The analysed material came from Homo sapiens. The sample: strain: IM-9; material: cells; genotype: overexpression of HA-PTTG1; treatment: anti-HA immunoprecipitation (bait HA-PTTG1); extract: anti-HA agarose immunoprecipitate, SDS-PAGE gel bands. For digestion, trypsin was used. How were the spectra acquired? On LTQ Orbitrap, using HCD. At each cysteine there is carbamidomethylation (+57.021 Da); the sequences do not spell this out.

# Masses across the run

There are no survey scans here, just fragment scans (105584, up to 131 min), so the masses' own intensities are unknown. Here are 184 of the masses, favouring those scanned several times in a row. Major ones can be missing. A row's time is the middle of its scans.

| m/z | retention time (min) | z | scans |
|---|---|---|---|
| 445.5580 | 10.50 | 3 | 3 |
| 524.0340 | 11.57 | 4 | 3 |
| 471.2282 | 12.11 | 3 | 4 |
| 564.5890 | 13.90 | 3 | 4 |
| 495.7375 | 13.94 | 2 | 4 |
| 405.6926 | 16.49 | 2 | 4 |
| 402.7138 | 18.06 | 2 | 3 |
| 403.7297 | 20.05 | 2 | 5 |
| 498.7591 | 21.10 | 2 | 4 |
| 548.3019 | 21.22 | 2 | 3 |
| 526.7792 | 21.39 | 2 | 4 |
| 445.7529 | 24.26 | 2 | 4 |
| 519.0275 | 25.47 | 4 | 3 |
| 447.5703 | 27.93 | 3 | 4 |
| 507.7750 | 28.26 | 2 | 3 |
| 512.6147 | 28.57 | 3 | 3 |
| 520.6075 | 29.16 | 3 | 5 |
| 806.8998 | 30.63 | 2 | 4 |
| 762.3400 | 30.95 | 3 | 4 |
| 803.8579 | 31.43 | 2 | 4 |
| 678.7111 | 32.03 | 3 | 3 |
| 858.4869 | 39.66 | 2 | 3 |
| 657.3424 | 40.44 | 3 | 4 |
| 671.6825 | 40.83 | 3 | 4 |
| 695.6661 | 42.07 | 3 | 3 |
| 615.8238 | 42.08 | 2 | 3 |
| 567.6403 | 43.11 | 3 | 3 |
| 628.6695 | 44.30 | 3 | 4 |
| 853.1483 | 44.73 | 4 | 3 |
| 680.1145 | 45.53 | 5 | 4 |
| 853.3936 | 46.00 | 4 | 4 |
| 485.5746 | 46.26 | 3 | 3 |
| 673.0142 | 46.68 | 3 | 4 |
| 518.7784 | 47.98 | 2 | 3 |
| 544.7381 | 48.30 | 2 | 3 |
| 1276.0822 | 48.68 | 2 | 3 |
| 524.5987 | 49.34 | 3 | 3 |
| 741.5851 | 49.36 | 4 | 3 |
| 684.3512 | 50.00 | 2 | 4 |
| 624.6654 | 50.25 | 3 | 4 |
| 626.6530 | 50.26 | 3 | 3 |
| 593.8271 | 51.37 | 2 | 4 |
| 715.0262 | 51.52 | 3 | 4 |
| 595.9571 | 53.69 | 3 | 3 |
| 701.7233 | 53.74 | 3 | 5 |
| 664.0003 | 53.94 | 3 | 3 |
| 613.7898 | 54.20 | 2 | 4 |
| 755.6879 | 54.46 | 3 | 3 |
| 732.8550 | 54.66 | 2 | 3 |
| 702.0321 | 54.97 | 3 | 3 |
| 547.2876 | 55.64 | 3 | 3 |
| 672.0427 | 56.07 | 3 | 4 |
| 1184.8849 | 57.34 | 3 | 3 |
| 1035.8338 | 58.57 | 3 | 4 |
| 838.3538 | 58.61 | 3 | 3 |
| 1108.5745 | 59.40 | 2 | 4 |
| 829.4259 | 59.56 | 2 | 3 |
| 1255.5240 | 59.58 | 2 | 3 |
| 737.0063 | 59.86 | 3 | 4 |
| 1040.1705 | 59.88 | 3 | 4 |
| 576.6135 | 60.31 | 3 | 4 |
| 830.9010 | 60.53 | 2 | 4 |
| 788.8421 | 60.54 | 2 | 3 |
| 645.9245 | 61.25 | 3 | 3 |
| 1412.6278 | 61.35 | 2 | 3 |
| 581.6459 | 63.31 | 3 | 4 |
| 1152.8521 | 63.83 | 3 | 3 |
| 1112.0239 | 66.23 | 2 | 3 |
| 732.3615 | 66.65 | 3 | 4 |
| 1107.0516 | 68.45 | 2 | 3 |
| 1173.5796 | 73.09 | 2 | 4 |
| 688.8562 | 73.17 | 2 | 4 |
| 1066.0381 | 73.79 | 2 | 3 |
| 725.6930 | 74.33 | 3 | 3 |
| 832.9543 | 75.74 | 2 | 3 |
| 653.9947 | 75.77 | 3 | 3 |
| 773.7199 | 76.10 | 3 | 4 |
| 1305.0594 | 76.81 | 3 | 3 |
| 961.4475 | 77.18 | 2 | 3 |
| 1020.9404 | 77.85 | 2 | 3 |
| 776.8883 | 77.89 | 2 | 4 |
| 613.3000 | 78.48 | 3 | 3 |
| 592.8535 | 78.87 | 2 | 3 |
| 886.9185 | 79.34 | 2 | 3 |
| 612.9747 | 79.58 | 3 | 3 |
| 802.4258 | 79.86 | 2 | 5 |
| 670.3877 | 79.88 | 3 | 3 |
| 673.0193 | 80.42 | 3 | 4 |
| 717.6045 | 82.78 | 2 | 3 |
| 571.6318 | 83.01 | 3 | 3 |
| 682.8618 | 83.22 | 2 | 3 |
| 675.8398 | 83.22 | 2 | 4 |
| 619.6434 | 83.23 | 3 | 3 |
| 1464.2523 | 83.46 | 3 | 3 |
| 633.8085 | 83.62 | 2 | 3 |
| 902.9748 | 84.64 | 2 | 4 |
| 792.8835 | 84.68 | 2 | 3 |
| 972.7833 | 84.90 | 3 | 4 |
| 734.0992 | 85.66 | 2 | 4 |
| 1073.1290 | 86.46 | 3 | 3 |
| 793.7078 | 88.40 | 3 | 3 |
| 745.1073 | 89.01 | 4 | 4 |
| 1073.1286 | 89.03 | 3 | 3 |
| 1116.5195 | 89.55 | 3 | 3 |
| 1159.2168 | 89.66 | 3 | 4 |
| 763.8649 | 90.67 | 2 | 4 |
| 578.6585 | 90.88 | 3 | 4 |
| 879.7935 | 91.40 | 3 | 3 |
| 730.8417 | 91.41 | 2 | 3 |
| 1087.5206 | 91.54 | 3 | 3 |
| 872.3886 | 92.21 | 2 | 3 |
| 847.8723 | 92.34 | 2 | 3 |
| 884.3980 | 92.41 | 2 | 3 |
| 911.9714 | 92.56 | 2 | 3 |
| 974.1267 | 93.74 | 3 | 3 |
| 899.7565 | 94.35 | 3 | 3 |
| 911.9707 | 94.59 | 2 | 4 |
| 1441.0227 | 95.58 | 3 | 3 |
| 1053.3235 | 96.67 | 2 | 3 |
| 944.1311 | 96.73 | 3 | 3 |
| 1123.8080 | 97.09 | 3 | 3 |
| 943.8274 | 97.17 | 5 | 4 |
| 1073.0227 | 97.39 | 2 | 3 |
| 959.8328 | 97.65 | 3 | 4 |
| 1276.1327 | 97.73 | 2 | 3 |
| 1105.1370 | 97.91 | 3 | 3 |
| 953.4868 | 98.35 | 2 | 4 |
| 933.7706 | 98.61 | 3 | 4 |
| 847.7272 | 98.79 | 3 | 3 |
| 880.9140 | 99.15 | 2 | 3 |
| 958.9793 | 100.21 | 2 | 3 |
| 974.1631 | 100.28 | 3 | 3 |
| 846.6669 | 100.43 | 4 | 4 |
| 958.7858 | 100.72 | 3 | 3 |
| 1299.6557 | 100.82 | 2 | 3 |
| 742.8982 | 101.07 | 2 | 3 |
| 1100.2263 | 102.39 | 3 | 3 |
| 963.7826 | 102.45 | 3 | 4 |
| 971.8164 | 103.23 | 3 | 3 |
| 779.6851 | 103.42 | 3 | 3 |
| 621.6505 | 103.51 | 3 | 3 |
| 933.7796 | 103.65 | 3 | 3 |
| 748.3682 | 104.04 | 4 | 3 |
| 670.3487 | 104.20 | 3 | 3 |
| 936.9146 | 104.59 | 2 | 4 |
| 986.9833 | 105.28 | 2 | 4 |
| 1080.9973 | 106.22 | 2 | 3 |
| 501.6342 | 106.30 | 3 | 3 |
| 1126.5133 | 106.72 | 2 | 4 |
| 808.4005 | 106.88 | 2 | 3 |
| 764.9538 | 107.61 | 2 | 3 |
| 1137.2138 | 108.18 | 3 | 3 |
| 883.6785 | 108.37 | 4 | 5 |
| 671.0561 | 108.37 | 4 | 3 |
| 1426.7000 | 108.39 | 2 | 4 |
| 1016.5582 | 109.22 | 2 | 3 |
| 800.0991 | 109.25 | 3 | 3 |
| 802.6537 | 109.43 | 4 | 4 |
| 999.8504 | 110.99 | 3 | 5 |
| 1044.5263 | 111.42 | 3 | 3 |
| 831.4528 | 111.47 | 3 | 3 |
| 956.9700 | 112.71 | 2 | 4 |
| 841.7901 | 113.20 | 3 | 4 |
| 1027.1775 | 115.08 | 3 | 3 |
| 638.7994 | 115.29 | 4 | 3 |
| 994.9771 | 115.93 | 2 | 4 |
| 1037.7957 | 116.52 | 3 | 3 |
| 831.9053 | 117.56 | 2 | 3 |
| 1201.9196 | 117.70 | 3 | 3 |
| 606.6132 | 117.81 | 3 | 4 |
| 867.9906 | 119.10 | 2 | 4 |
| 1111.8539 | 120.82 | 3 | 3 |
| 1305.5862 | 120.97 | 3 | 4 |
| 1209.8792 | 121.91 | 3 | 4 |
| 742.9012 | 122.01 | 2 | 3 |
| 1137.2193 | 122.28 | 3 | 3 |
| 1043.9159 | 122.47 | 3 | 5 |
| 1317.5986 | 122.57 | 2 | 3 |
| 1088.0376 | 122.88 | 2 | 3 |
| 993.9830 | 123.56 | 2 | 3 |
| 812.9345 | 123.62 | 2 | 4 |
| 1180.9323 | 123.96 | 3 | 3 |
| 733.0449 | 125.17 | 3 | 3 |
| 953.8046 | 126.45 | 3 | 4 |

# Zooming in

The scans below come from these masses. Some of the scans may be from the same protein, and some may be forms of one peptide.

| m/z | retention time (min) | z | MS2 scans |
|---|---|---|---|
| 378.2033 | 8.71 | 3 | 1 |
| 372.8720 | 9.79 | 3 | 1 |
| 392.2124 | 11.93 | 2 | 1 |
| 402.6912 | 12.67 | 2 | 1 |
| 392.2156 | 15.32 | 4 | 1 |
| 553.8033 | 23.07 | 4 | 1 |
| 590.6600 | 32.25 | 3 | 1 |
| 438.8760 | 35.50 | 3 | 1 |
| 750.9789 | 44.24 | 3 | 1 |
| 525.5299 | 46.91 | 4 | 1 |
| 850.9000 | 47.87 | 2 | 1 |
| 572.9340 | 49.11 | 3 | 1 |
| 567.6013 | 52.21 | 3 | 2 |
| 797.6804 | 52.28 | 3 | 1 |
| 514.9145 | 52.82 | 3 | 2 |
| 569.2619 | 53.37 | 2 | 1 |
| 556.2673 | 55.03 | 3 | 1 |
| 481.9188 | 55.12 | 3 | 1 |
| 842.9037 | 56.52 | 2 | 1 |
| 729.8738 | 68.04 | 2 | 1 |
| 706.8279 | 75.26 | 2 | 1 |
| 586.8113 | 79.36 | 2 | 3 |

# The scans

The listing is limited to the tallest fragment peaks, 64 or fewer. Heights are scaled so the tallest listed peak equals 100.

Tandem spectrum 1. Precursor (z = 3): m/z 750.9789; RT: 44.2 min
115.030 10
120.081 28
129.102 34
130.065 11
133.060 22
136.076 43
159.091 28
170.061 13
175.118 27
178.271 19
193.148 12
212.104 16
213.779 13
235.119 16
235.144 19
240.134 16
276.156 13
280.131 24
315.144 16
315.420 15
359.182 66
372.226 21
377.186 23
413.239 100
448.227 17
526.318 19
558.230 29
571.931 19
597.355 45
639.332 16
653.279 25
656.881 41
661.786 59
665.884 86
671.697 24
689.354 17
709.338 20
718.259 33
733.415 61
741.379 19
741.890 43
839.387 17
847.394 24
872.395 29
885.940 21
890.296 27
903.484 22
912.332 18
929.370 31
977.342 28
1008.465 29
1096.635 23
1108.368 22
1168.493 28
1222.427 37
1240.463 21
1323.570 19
Candidate: AGDWQCPNPGCGNQNFAW[Oxidation]R
P(correct): 90%
Annotation:
120.08: imm. F
159.09: imm. W
175.12: y1+
359.18: y2-H2O+
377.19: y2+
448.23: y3+
558.23: b5+
653.28: y11-NH3++
661.79: y11++
709.34: y5+
718.26: b6+
912.33: b8-NH3+
1008.47: y8+
1168.49: y9+

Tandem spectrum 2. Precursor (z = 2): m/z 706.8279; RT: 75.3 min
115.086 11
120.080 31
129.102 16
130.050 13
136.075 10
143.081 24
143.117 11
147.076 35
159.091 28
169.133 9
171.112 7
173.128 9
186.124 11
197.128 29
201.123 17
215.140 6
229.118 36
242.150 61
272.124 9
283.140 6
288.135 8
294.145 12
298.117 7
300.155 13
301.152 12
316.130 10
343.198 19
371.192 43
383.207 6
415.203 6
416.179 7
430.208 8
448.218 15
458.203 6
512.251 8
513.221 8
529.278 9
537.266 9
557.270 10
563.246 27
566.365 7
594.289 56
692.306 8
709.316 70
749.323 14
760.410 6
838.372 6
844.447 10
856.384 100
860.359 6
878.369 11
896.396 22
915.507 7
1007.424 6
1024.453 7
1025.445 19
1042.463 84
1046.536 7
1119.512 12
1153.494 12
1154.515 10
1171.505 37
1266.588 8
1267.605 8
Candidate: AAVEWFDGKDFQ
P(correct): 99%
Annotation:
115.09: a2+
120.08: imm. F
130.05: y1-NH3+
143.08: b2+
143.12: internal-AV-CO
147.08: y1+
159.09: imm. W
171.11: internal-AV
186.12: internal-GK
201.12: internal-VE-CO
229.12: internal-VE
242.15: b3+
288.14: internal-EW-CO
294.15: y2+
298.12: internal-EW-H2O
300.16: internal-AVE
301.15: internal-DGK
316.13: internal-EW
343.20: a4+
371.19: b4+
416.18: internal-DGKD
448.22: internal-FDGK
513.22: y8-NH3++
529.28: a5+
537.27: y4+
557.27: b5+
594.29: y5+
709.32: y6+
838.37: y7-H2O+
856.38: y7+
1024.45: y8-H2O+
1025.45: y8-NH3+
1042.46: y8+
1119.51: b10+
1153.49: y9-H2O+
1171.51: y9+
1266.59: b11+

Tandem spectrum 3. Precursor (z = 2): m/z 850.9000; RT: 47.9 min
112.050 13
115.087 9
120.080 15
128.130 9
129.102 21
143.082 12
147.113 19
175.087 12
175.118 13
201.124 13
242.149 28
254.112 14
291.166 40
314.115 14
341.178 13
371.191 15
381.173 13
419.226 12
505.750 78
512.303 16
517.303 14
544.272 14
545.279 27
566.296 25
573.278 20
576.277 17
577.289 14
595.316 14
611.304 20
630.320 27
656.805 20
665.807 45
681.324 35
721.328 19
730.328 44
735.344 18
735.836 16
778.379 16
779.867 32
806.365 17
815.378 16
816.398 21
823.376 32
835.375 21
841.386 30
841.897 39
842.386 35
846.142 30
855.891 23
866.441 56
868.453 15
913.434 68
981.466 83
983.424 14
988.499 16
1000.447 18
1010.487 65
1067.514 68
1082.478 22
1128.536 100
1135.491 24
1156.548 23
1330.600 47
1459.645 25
Compared with scan 2, the neutral mass is about 288.14 Da heavier. The peaks in common include that scan's b2+, b3+ and b4+. Moved by the same mass: that scan's y8+ to 1330.60 (y11+ here), y9+ to 1459.65 (y12+ here).
Candidate: AAVEW[Oxidation]FDGKDFQGSK
P(correct): 90%
Annotation:
115.09: a2+
120.08: imm. F
129.10: y1-H2O+
143.08: b2+
147.11: y1+
242.15: b3+
291.17: y3+
371.19: b4+
419.23: y4+
566.30: y5+
573.28: b5+
656.81: y11-H2O++
665.81: y11++
681.32: y6+
721.33: y12-H2O++
730.33: y12++
779.87: y13++
806.37: y14-H2O++
815.38: y14++
835.38: b7+
841.90: parent-H2O++
842.39: parent-NH3++
866.44: y8+
981.47: y9+
1128.54: y10+
1135.49: b10+
1330.60: y11+
1459.65: y12+

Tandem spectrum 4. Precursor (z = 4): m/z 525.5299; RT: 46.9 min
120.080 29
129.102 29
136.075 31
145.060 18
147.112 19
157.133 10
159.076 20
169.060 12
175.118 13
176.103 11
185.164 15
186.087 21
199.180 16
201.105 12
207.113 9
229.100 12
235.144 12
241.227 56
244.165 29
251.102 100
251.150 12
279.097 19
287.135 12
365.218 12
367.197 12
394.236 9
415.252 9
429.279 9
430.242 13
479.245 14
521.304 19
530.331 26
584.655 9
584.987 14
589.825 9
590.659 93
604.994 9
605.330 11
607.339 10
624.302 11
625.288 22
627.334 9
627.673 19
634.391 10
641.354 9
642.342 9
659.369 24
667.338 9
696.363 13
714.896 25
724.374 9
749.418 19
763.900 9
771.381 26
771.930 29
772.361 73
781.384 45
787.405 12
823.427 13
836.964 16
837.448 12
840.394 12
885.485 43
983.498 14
Candidate: [Carbamyl]-TGQPMIHIYLDKETGKPK
P(correct): 25%
Annotation:
129.10: y1-H2O+
136.08: imm. Y
145.06: b1+
147.11: y1+
244.17: y2+
394.24: y7++
429.28: y4+
479.25: internal-PMIH
530.33: y5+
589.83: y10++
590.66: y15+++
641.35: y6-H2O+
642.34: y6-NH3+
659.37: y6+
714.90: y12++
836.96: y14++
885.49: y15++

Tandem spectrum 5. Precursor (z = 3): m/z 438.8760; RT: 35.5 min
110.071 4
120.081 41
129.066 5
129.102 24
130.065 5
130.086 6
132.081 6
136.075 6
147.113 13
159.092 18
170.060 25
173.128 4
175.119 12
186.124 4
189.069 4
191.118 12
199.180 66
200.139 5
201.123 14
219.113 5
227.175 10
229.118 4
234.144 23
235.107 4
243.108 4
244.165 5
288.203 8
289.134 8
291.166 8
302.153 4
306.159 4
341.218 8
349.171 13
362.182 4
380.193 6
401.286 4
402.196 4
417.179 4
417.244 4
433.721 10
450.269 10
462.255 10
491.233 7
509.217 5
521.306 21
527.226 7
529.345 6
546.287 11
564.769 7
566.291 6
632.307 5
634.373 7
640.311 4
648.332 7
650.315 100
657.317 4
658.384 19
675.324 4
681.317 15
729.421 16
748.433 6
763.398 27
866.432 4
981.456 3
Compared with scan 3, this peptide measures about 386.18 Da lighter. The peaks in common include scan 3's y1+, y3+, y5+, y6+, y8+ and y9+.
Candidate: WFDGKDFQGSK
P(correct): 99%
Annotation:
120.08: imm. F
129.10: y1-H2O+
130.09: y1-NH3+
147.11: y1+
159.09: imm. W
234.14: y2+
291.17: y3+
306.16: a2+
402.20: y4-NH3+
433.72: y8++
491.23: y9++
564.77: y10++
566.29: y5+
681.32: y6+
866.43: y8+
981.46: y9+

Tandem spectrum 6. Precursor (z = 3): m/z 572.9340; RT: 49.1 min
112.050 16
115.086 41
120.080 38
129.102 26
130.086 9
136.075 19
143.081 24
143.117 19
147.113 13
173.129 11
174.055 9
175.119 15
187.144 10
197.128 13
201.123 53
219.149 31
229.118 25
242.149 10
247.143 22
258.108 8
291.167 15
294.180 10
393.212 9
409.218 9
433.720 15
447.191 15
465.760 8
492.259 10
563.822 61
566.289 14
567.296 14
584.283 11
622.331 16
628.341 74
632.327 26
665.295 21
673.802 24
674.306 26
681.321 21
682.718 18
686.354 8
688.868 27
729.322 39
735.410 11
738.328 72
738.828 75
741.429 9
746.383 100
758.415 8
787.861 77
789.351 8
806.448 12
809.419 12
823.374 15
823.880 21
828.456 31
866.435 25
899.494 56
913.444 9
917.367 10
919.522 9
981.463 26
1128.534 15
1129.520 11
Relative to scan 3, this peptide measures about 15.99 Da heavier. Recurring here: that scan's b3+, y1+, y3+, y5+, y6+, y8+, y9+ and y10+. Moved by the same mass, divided by the ion's charge: scan 3's y11++ to 673.80, y12++ to 738.33, y13++ to 787.86, y14++ to 823.37.
Candidate: AAVEW[Dioxidation]FDGKDFQGSK
P(correct): 90%
Annotation:
115.09: a2+
120.08: imm. F
129.10: y1-H2O+
130.09: y1-NH3+
143.08: b2+
147.11: y1+
242.15: b3+
291.17: y3+
433.72: y8++
447.19: internal-VEW[Dioxidation]
566.29: y5+
665.30: y11-NH3++
673.80: y11++
674.31: y11++ isotope
681.32: y6+
729.32: y12-H2O++
738.33: y12++
738.83: y12++ isotope
787.86: y13++
809.42: y7+
823.37: y14++
823.88: y14++ isotope
866.44: y8+
981.46: y9+
1128.53: y10+

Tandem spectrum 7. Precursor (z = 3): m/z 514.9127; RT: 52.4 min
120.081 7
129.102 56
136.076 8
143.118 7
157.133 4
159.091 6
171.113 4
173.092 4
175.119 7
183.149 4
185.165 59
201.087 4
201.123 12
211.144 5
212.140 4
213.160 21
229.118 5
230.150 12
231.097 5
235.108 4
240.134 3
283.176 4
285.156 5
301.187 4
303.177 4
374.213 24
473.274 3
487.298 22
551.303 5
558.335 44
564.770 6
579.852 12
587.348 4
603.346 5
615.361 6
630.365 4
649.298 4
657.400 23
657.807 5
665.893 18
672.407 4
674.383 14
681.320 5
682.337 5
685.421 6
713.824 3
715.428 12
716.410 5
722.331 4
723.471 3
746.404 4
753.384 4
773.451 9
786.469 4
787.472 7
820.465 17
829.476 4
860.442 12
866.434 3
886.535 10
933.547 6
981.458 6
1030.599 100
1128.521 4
Relative to scan 5, this peptide measures about 228.11 Da heavier. The peaks in common include scan 5's y6+, y8+, y9+ and y10++.
Candidate: VEWFDGKDFQGSK
P(correct): 90%
Annotation:
120.08: imm. F
129.10: y1-H2O+
159.09: imm. W
201.12: a2+
229.12: b2+
564.77: y10++
649.30: y11-NH3++
657.81: y11++
681.32: y6+
713.82: y12-NH3++
722.33: y12++
866.43: y8+
981.46: y9+
1128.52: y10+

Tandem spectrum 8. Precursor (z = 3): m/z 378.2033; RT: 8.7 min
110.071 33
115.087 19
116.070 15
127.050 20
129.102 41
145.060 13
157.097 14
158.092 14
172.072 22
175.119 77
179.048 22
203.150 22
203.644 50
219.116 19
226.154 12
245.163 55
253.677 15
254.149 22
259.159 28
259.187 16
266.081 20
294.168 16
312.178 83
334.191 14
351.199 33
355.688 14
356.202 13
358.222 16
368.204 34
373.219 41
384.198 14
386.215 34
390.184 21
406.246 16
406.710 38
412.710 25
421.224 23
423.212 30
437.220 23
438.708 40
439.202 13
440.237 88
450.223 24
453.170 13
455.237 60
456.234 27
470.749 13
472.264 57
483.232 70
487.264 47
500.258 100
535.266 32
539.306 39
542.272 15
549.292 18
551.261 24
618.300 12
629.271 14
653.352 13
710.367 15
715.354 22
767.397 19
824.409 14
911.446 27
Candidate: unknown

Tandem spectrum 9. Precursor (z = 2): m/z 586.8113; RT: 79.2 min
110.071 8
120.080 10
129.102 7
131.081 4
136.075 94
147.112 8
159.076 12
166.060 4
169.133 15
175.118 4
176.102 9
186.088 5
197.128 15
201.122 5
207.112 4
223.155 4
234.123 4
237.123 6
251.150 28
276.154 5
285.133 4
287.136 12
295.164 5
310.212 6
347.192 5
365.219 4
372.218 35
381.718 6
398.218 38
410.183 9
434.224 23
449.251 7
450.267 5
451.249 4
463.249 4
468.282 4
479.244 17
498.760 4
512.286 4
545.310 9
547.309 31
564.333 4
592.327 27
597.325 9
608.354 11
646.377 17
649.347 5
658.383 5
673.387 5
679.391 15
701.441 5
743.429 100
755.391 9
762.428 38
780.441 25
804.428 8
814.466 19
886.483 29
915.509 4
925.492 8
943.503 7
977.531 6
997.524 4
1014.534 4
Candidate: TGQPMIHIYL
P(correct): 55%
Annotation:
110.07: imm. H
131.08: a2+
136.08: imm. Y
159.08: b2+
287.14: b3+
295.16: y2+
479.24: internal-PMIH
545.31: y4+
592.33: internal-PMIHI
658.38: y5+
755.39: internal-PMIHIY
886.48: y7+
997.52: y8-NH3+
1014.53: y8+

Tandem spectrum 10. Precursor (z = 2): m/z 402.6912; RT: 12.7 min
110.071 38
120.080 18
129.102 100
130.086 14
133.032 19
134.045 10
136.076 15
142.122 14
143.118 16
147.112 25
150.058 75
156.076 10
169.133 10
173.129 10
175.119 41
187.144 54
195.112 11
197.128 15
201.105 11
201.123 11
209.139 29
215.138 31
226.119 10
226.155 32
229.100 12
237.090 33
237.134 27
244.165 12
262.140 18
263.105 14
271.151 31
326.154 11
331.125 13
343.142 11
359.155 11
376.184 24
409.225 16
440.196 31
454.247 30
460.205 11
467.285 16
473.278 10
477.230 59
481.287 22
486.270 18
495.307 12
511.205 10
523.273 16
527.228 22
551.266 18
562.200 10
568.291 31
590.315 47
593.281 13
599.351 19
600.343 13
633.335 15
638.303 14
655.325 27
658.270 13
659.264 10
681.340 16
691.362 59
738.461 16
Candidate: KPPMNSM
P(correct): 90%
Annotation:
150.06: y1+
226.16: b2+
237.09: y2+
326.15: internal-PPM
343.14: internal-PMN
440.20: internal-PPMN
454.25: b4+
527.23: internal-PPMNS
551.27: b5-NH3+
562.20: y5-NH3+
568.29: b5+
655.33: b6+
658.27: y6-H2O+

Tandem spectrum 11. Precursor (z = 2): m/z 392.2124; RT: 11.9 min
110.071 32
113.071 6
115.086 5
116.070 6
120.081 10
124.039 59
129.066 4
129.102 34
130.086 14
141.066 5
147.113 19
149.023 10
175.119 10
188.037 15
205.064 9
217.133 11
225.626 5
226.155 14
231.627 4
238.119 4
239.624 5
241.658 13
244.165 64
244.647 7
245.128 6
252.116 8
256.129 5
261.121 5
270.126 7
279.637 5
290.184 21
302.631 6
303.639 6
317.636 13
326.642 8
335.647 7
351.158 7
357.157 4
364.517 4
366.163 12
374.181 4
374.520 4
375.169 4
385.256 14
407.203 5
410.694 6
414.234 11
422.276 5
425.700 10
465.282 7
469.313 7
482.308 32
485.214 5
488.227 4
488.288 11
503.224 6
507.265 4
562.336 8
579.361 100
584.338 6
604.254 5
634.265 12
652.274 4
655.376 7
Candidate: GM[Oxidation]PPPLR
P(correct): 60%
Annotation:
141.07: b2-CH4SO+
175.12: y1+
205.06: b2+
238.12: b3-CH4SO+
241.66: y4++
290.18: y5++
385.26: y3+
465.28: y4-NH3+
482.31: y4+
562.34: y5-NH3+
579.36: y5+

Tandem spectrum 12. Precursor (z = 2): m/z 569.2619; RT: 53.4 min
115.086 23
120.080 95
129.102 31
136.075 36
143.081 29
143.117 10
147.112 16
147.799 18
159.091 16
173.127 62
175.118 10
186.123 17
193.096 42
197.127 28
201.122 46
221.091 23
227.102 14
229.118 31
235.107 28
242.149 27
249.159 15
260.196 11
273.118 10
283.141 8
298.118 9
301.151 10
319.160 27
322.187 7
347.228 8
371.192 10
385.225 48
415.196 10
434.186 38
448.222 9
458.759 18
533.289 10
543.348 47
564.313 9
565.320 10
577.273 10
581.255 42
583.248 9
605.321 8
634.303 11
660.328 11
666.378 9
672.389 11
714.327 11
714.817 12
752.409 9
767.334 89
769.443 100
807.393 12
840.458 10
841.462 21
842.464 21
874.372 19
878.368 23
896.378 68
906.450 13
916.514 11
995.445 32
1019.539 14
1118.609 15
Against scan 2, the neutral mass is about 275.13 Da lighter. Recurring here: that scan's b2+, b3+ and b4+. Moved by the same mass: scan 2's y5+ to 319.16 (y3+ here), y6+ to 434.19 (y4+ here), y7+ to 581.26 (y5+ here), y8+ to 767.33 (y6+ here), y9+ to 896.38 (y7+ here).
Candidate: AAVEWFDGKD
P(correct): 99%
Annotation:
115.09: a2+
120.08: imm. F
143.08: b2+
159.09: imm. W
242.15: b3+
301.15: y3-H2O+
319.16: y3+
371.19: b4+
415.20: internal-VEW
434.19: y4+
581.26: y5+
767.33: y6+
878.37: y7-H2O+
896.38: y7+
995.45: y8+

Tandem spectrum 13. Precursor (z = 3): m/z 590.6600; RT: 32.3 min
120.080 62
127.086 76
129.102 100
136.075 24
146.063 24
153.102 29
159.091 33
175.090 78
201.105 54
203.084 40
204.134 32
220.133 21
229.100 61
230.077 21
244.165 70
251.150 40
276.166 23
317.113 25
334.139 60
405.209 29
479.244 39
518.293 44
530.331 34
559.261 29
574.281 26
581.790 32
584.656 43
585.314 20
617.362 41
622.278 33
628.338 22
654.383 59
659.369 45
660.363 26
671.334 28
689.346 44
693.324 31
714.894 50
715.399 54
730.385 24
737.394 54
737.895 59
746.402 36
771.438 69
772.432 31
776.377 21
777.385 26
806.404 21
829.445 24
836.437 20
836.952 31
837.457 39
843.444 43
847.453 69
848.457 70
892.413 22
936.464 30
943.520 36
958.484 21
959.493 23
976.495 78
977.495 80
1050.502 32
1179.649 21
Candidate: PMIHIYLDKETGKPK
P(correct): 99%
Annotation:
129.10: y1-H2O+
136.08: imm. Y
201.11: a2+
229.10: b2+
244.17: y2+
479.24: b4+
530.33: y5+
584.66: parent-H2O+++
659.37: y6+
671.33: b11++
714.89: y12++
715.40: y12++ isotope
771.44: y13++
836.95: y14++
837.46: y14++ isotope

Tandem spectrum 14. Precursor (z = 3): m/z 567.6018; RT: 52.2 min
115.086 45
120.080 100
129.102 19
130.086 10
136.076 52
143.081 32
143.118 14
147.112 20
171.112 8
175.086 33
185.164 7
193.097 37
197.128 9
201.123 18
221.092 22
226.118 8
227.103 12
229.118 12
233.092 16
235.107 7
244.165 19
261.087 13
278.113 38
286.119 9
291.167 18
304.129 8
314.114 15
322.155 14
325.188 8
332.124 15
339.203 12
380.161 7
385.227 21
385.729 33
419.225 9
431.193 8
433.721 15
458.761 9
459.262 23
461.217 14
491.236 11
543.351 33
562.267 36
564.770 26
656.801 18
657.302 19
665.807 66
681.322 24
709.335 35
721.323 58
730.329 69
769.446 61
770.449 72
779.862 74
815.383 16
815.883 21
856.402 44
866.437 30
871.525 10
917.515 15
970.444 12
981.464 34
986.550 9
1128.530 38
Same neutral mass as scan 3, in a different charge state, but 4 min later. Shared peaks include that scan's y6+, y8+, y9+, y10+, y11++, y12++, y13++ and y14++.
Candidate: AAVEW[Oxidation]FDGKDFQGSK
P(correct): 90%
Annotation:
115.09: a2+
120.08: imm. F
129.10: y1-H2O+
130.09: y1-NH3+
143.08: b2+
143.12: internal-AV-CO
147.11: y1+
171.11: internal-AV
201.12: internal-VE-CO
229.12: internal-VE
291.17: y3+
304.13: internal-EW[Oxidation]-CO
314.11: internal-EW[Oxidation]-H2O
332.12: internal-EW[Oxidation]
419.23: y4+
431.19: internal-VEW[Oxidation]
433.72: y8++
491.24: y9++
564.77: y10++
656.80: y11-H2O++
657.30: y11-H2O++ isotope
665.81: y11++
681.32: y6+
721.32: y12-H2O++
730.33: y12++
779.86: y13++
815.38: y14++
815.88: y14++ isotope
866.44: y8+
981.46: y9+
1128.53: y10+

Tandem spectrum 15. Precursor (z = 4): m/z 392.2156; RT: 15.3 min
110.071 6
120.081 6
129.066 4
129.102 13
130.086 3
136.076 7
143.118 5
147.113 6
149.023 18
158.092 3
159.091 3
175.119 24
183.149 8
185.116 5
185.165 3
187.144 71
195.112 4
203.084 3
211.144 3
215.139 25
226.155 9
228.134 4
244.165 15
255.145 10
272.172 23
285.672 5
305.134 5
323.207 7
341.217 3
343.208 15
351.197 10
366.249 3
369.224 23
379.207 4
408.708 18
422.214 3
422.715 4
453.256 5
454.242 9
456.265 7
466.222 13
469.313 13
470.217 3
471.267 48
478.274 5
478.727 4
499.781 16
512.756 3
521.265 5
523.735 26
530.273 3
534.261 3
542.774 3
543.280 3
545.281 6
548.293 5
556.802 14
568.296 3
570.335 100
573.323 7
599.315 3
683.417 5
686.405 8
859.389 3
Candidate: KPPMNSMR[Dimethyl]GGLPPR
P(correct): 80%
Annotation:
158.09: y1-NH3+
175.12: y1+
185.12: y3++
226.16: b2+
228.13: internal-GGL
255.15: y2-NH3+
272.17: y2+
323.21: b3+
369.22: y3+
456.27: y8++
499.78: y9++
534.26: b10-NH3++
542.77: b10++
543.28: b10++ isotope
548.29: y10-NH3++
556.80: y10++
568.30: b5+
599.32: b11++

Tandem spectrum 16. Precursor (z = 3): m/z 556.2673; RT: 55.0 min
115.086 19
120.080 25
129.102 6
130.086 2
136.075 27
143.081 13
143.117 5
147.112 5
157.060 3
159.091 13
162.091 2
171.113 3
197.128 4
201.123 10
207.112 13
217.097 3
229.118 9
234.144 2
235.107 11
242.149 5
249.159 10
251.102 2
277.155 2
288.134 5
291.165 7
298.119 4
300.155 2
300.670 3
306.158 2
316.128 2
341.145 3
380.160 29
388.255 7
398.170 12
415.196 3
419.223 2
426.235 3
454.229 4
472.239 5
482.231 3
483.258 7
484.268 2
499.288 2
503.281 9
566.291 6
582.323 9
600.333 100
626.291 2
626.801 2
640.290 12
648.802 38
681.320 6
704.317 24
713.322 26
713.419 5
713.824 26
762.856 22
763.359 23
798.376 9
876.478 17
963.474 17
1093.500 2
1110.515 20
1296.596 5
Compared with scan 14, the neutral mass is about 34.00 Da lighter. Recurring here: that scan's b2+, y1+, y3+, y4+ and y6+. Moved by the same mass, divided by the ion's charge: that scan's y11++ to 648.80, y12++ to 713.32, y13++ to 762.86, y14++ to 798.38.
Candidate: AAVEWFD[Dehydrated]GKDFQGSK
P(correct): 85%
Annotation:
115.09: a2+
120.08: imm. F
129.10: y1-H2O+
130.09: y1-NH3+
143.08: b2+
147.11: y1+
159.09: imm. W
234.14: y2+
242.15: b3+
291.17: y3+
300.16: internal-AVE
415.20: internal-VEW
419.22: y4+
482.23: y9++
566.29: y5+
640.29: y11-NH3++
648.80: y11++
681.32: y6+
704.32: y12-H2O++
713.32: y12++
713.82: y12++ isotope
762.86: y13++
763.36: y13++ isotope
798.38: y14++
1093.50: y10-NH3+
1110.52: y10+
1296.60: y11+

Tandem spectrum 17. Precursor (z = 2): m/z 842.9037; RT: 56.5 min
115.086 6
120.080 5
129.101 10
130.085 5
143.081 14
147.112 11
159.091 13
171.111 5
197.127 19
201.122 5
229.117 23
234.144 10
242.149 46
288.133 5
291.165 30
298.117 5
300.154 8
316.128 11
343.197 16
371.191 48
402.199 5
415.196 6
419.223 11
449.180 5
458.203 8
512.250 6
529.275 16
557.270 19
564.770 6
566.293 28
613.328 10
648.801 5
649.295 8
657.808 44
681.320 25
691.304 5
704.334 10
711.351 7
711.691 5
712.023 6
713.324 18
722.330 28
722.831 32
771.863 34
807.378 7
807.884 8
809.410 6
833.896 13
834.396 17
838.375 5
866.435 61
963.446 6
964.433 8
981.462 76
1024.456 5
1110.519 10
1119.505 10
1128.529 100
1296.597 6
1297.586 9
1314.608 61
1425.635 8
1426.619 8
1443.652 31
Against scan 14, the neutral mass is about 15.99 Da lighter. Shared peaks include scan 14's y1+, y3+, y4+, y6+, y8+, y9+, y10+ and y10++. Moved by the same mass, divided by the ion's charge: that scan's y11++ to 657.81, y12++ to 722.33, y13++ to 771.86, y14++ to 807.38.
Candidate: AAVEWFDGKDFQGSK
P(correct): 99%
Annotation:
115.09: a2+
120.08: imm. F
129.10: y1-H2O+
130.09: y1-NH3+
143.08: b2+
147.11: y1+
159.09: imm. W
171.11: internal-AV
201.12: internal-VE-CO
229.12: internal-VE
234.14: y2+
242.15: b3+
288.13: internal-EW-CO
291.17: y3+
298.12: internal-EW-H2O
300.15: internal-AVE
316.13: internal-EW
343.20: a4+
371.19: b4+
402.20: y4-NH3+
415.20: internal-VEW
419.22: y4+
449.18: internal-WFD
529.28: a5+
557.27: b5+
564.77: y10++
566.29: y5+
648.80: y11-H2O++
649.30: y11-NH3++
657.81: y11++
681.32: y6+
704.33: b6+
713.32: y12-H2O++
722.33: y12++
722.83: y12++ isotope
771.86: y13++
807.38: y14++
807.88: y14++ isotope
809.41: y7+
833.90: parent-H2O++
834.40: parent-NH3++
866.44: y8+
963.45: y9-H2O+
964.43: y9-NH3+
981.46: y9+
1110.52: y10-H2O+
1119.51: b10+
1128.53: y10+
1296.60: y11-H2O+
1297.59: y11-NH3+
1314.61: y11+
1425.64: y12-H2O+
1426.62: y12-NH3+
1443.65: y12+

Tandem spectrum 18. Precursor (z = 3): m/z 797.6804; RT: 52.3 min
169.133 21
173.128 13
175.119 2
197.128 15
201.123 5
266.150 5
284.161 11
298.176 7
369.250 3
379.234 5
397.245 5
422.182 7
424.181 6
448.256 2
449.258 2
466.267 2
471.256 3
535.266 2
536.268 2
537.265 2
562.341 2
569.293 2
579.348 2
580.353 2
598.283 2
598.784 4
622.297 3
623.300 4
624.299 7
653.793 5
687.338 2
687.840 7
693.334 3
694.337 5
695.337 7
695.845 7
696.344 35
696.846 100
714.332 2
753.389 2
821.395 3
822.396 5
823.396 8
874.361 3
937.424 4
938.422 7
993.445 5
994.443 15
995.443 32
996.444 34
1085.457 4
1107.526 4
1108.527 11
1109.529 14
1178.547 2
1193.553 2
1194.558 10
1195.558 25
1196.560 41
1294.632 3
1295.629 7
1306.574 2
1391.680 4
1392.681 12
Candidate: RAGDWQCPNPGCGNQNFAWR
P(correct): 80%
Annotation:
175.12: y1+
653.79: y11++
714.33: b6+
874.36: b7+
1085.46: b9+
1306.57: y11+

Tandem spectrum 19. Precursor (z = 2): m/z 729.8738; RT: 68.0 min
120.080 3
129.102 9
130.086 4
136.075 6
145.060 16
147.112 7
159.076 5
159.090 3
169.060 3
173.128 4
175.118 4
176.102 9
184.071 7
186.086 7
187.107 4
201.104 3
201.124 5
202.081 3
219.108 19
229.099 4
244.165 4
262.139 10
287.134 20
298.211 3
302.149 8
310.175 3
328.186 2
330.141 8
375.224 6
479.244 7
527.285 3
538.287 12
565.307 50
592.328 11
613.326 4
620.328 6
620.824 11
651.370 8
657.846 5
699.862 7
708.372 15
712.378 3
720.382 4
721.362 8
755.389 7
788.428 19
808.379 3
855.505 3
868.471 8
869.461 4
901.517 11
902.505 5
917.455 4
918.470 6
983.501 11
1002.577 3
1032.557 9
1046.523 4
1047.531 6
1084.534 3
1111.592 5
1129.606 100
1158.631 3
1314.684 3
Candidate: [Carbamyl]-TGQPMIHIYLDK
P(correct): 90%
Annotation:
129.10: y1-H2O+
130.09: y1-NH3+
136.08: imm. Y
145.06: b1+
147.11: y1+
184.07: b2-H2O+
186.09: internal-GQ
201.10: internal-PM-CO
202.08: b2+
229.10: internal-PM
262.14: y2+
302.15: a3+
330.14: b3+
375.22: y3+
479.24: internal-PMIH
538.29: y4+
565.31: y9++
592.33: internal-PMIHI
620.33: y10-H2O++
620.82: y10-NH3++
651.37: y5+
657.85: y11++
721.36: parent-NH3++
755.39: internal-PMIHIY
788.43: y6+
808.38: b7+
901.52: y7+
1032.56: y8+
1084.53: b9+
1111.59: y9-H2O+
1129.61: y9+
1314.68: y11+

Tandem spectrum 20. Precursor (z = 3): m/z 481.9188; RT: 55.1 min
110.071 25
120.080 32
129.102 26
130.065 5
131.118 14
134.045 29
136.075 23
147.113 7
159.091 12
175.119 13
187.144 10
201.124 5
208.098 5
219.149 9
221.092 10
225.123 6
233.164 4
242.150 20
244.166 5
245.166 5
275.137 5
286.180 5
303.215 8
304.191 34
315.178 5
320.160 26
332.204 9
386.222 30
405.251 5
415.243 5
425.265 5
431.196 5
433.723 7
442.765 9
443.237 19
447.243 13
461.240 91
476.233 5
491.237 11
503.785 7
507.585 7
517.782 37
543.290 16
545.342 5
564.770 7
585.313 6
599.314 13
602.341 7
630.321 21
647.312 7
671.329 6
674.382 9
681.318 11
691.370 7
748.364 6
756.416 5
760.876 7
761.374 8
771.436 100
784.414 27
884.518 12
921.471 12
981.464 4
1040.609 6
Candidate: RTGQPMIHIYLD
P(correct): 99%
Annotation:
110.07: imm. H
134.05: y1+
136.08: imm. Y
315.18: b3+
415.24: a4+
443.24: b4+
461.24: b8++
517.78: b9++
599.31: b10++
671.33: b6+
756.42: a7+
784.41: b7+
921.47: b8+

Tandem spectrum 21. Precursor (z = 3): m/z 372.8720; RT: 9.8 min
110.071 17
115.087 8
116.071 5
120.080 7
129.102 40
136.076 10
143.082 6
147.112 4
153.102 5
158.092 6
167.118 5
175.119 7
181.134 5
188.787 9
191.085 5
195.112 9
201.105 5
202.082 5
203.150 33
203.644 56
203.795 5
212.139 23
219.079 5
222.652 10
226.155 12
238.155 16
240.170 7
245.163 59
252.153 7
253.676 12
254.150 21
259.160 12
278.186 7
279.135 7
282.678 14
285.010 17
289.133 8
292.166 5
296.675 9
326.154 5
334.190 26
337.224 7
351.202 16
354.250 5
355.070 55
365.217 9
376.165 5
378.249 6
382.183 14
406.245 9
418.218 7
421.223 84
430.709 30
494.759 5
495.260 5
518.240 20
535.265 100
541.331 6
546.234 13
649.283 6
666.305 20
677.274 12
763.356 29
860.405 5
Candidate: KKPPMNSMR[Dimethyl]
P(correct): 85%
Annotation:
129.10: b2++
167.12: internal-PP-CO
191.09: internal-SM-CO
195.11: internal-PP
202.08: internal-NS
203.15: y1+
219.08: internal-SM
226.16: b4++
240.17: b2-NH3+
326.15: internal-PPM
334.19: y2+
337.22: b3-NH3+
354.25: b3+
382.18: y6++
421.22: y3+
430.71: y7++
494.76: y8++
495.26: y8++ isotope
518.24: y4-NH3+
535.27: y4+
649.28: y5-NH3+
666.31: y5+
763.36: y6+
860.41: y7+

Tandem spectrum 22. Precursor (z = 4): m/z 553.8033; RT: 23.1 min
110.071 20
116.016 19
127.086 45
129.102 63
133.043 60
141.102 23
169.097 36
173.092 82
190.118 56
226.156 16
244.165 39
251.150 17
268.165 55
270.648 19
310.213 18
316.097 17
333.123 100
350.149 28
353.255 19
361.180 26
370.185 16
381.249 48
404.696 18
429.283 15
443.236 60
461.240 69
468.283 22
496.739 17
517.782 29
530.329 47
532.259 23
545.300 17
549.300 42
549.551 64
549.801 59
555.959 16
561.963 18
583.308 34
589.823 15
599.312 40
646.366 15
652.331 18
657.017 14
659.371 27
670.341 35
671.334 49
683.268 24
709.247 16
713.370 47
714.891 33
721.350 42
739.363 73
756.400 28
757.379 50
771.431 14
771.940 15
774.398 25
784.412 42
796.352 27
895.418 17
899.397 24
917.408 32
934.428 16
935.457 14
Compared with scan 13, the neutral mass is about 442.23 Da heavier. The peaks in common include that scan's y2+, y5+, y6+, y12++ and y13++. Shifted by that mass: that scan's b2+ to 671.33 (b6+ here).
Candidate: RTGQPMIHIYLDKETGKPK
P(correct): 99%
Annotation:
110.07: imm. H
129.10: y1-H2O+
226.16: y2-H2O+
244.17: y2+
270.65: b5++
429.28: y4+
443.24: b4+
461.24: b8++
517.78: b9++
530.33: y5+
549.30: parent-H2O++++
549.55: parent-NH3++++
549.80: parent-NH3++++ isotope
589.82: y10++
599.31: b10++
646.37: y11++
657.02: b17+++
659.37: y6+
671.33: b6+
713.37: b12++
714.89: y12++
771.43: y13++
771.94: y13++ isotope
784.41: b7+

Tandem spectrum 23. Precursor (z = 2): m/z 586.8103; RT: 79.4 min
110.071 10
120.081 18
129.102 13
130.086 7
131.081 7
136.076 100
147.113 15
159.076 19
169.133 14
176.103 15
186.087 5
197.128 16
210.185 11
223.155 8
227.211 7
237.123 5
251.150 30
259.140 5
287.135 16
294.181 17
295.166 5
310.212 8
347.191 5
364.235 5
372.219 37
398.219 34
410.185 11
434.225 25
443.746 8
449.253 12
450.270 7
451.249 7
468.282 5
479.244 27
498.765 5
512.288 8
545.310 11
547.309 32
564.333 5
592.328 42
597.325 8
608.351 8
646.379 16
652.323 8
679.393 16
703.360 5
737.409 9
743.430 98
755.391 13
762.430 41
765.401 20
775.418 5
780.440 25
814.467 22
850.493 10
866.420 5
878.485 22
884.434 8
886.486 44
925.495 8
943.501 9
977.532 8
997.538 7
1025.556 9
Candidate: TGQPMIHIYL
P(correct): 40%
Annotation:
110.07: imm. H
131.08: a2+
136.08: imm. Y
159.08: b2+
259.14: a3+
287.14: b3+
295.17: y2+
364.24: internal-IHI
443.75: y7++
479.24: internal-PMIH
545.31: y4+
592.33: internal-PMIHI
755.39: internal-PMIHIY
886.49: y7+

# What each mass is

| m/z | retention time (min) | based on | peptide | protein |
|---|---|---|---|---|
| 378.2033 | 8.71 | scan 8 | no label | - |
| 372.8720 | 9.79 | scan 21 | KKPPMNSMR[Dimethyl] | EWSR1 |
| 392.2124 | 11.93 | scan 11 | GM[Oxidation]PPPLR (uncertain) | EWSR1, if the peptide is right |
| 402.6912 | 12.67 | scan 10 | KPPMNSM | EWSR1 |
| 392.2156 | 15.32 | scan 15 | KPPMNSMR[Dimethyl]GGLPPR (uncertain) | EWSR1, if the peptide is right |
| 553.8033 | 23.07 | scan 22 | RTGQPMIHIYLDKETGKPK | EWSR1 |
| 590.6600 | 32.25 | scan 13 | PMIHIYLDKETGKPK | EWSR1 |
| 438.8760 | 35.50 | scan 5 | WFDGKDFQGSK | EWSR1 |
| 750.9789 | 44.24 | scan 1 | AGDWQCPNPGCGNQNFAW[Oxidation]R | EWSR1 |
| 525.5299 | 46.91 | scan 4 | [Carbamyl]-TGQPMIHIYLDKETGKPK (only a guess) | EWSR1, if the peptide is right |
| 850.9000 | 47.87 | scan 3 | AAVEW[Oxidation]FDGKDFQGSK | EWSR1 |
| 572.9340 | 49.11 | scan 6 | AAVEW[Dioxidation]FDGKDFQGSK | EWSR1 |
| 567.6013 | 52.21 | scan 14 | AAVEW[Oxidation]FDGKDFQGSK | EWSR1 |
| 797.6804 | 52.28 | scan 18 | RAGDWQCPNPGCGNQNFAWR (uncertain) | EWSR1, if the peptide is right |
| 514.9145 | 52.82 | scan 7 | VEWFDGKDFQGSK | EWSR1 |
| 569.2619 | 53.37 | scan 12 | AAVEWFDGKD | EWSR1 |
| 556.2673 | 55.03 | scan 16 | AAVEWFD[Dehydrated]GKDFQGSK | EWSR1 |
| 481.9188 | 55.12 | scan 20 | RTGQPMIHIYLD | EWSR1 |
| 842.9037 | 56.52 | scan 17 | AAVEWFDGKDFQGSK | EWSR1 |
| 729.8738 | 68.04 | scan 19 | [Carbamyl]-TGQPMIHIYLDK | EWSR1 |
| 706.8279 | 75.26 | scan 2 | AAVEWFDGKDFQ | EWSR1 |
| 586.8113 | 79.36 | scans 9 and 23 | TGQPMIHIYL (uncertain) | EWSR1, if the peptide is right |

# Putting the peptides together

- Scans 1, 2, 3, 5, 6, 7, 10, 12, 13, 14, 16, 17, 19, 20, 21 and 22: 12 peptides of RNA-binding protein EWS (EWSR1, Q01844). These scans cover residues 392-410, 425-439, 447-455 and 519-537 of its 656 residues. Scans 4, 9, 11, 15, 18 and 23 may belong here too.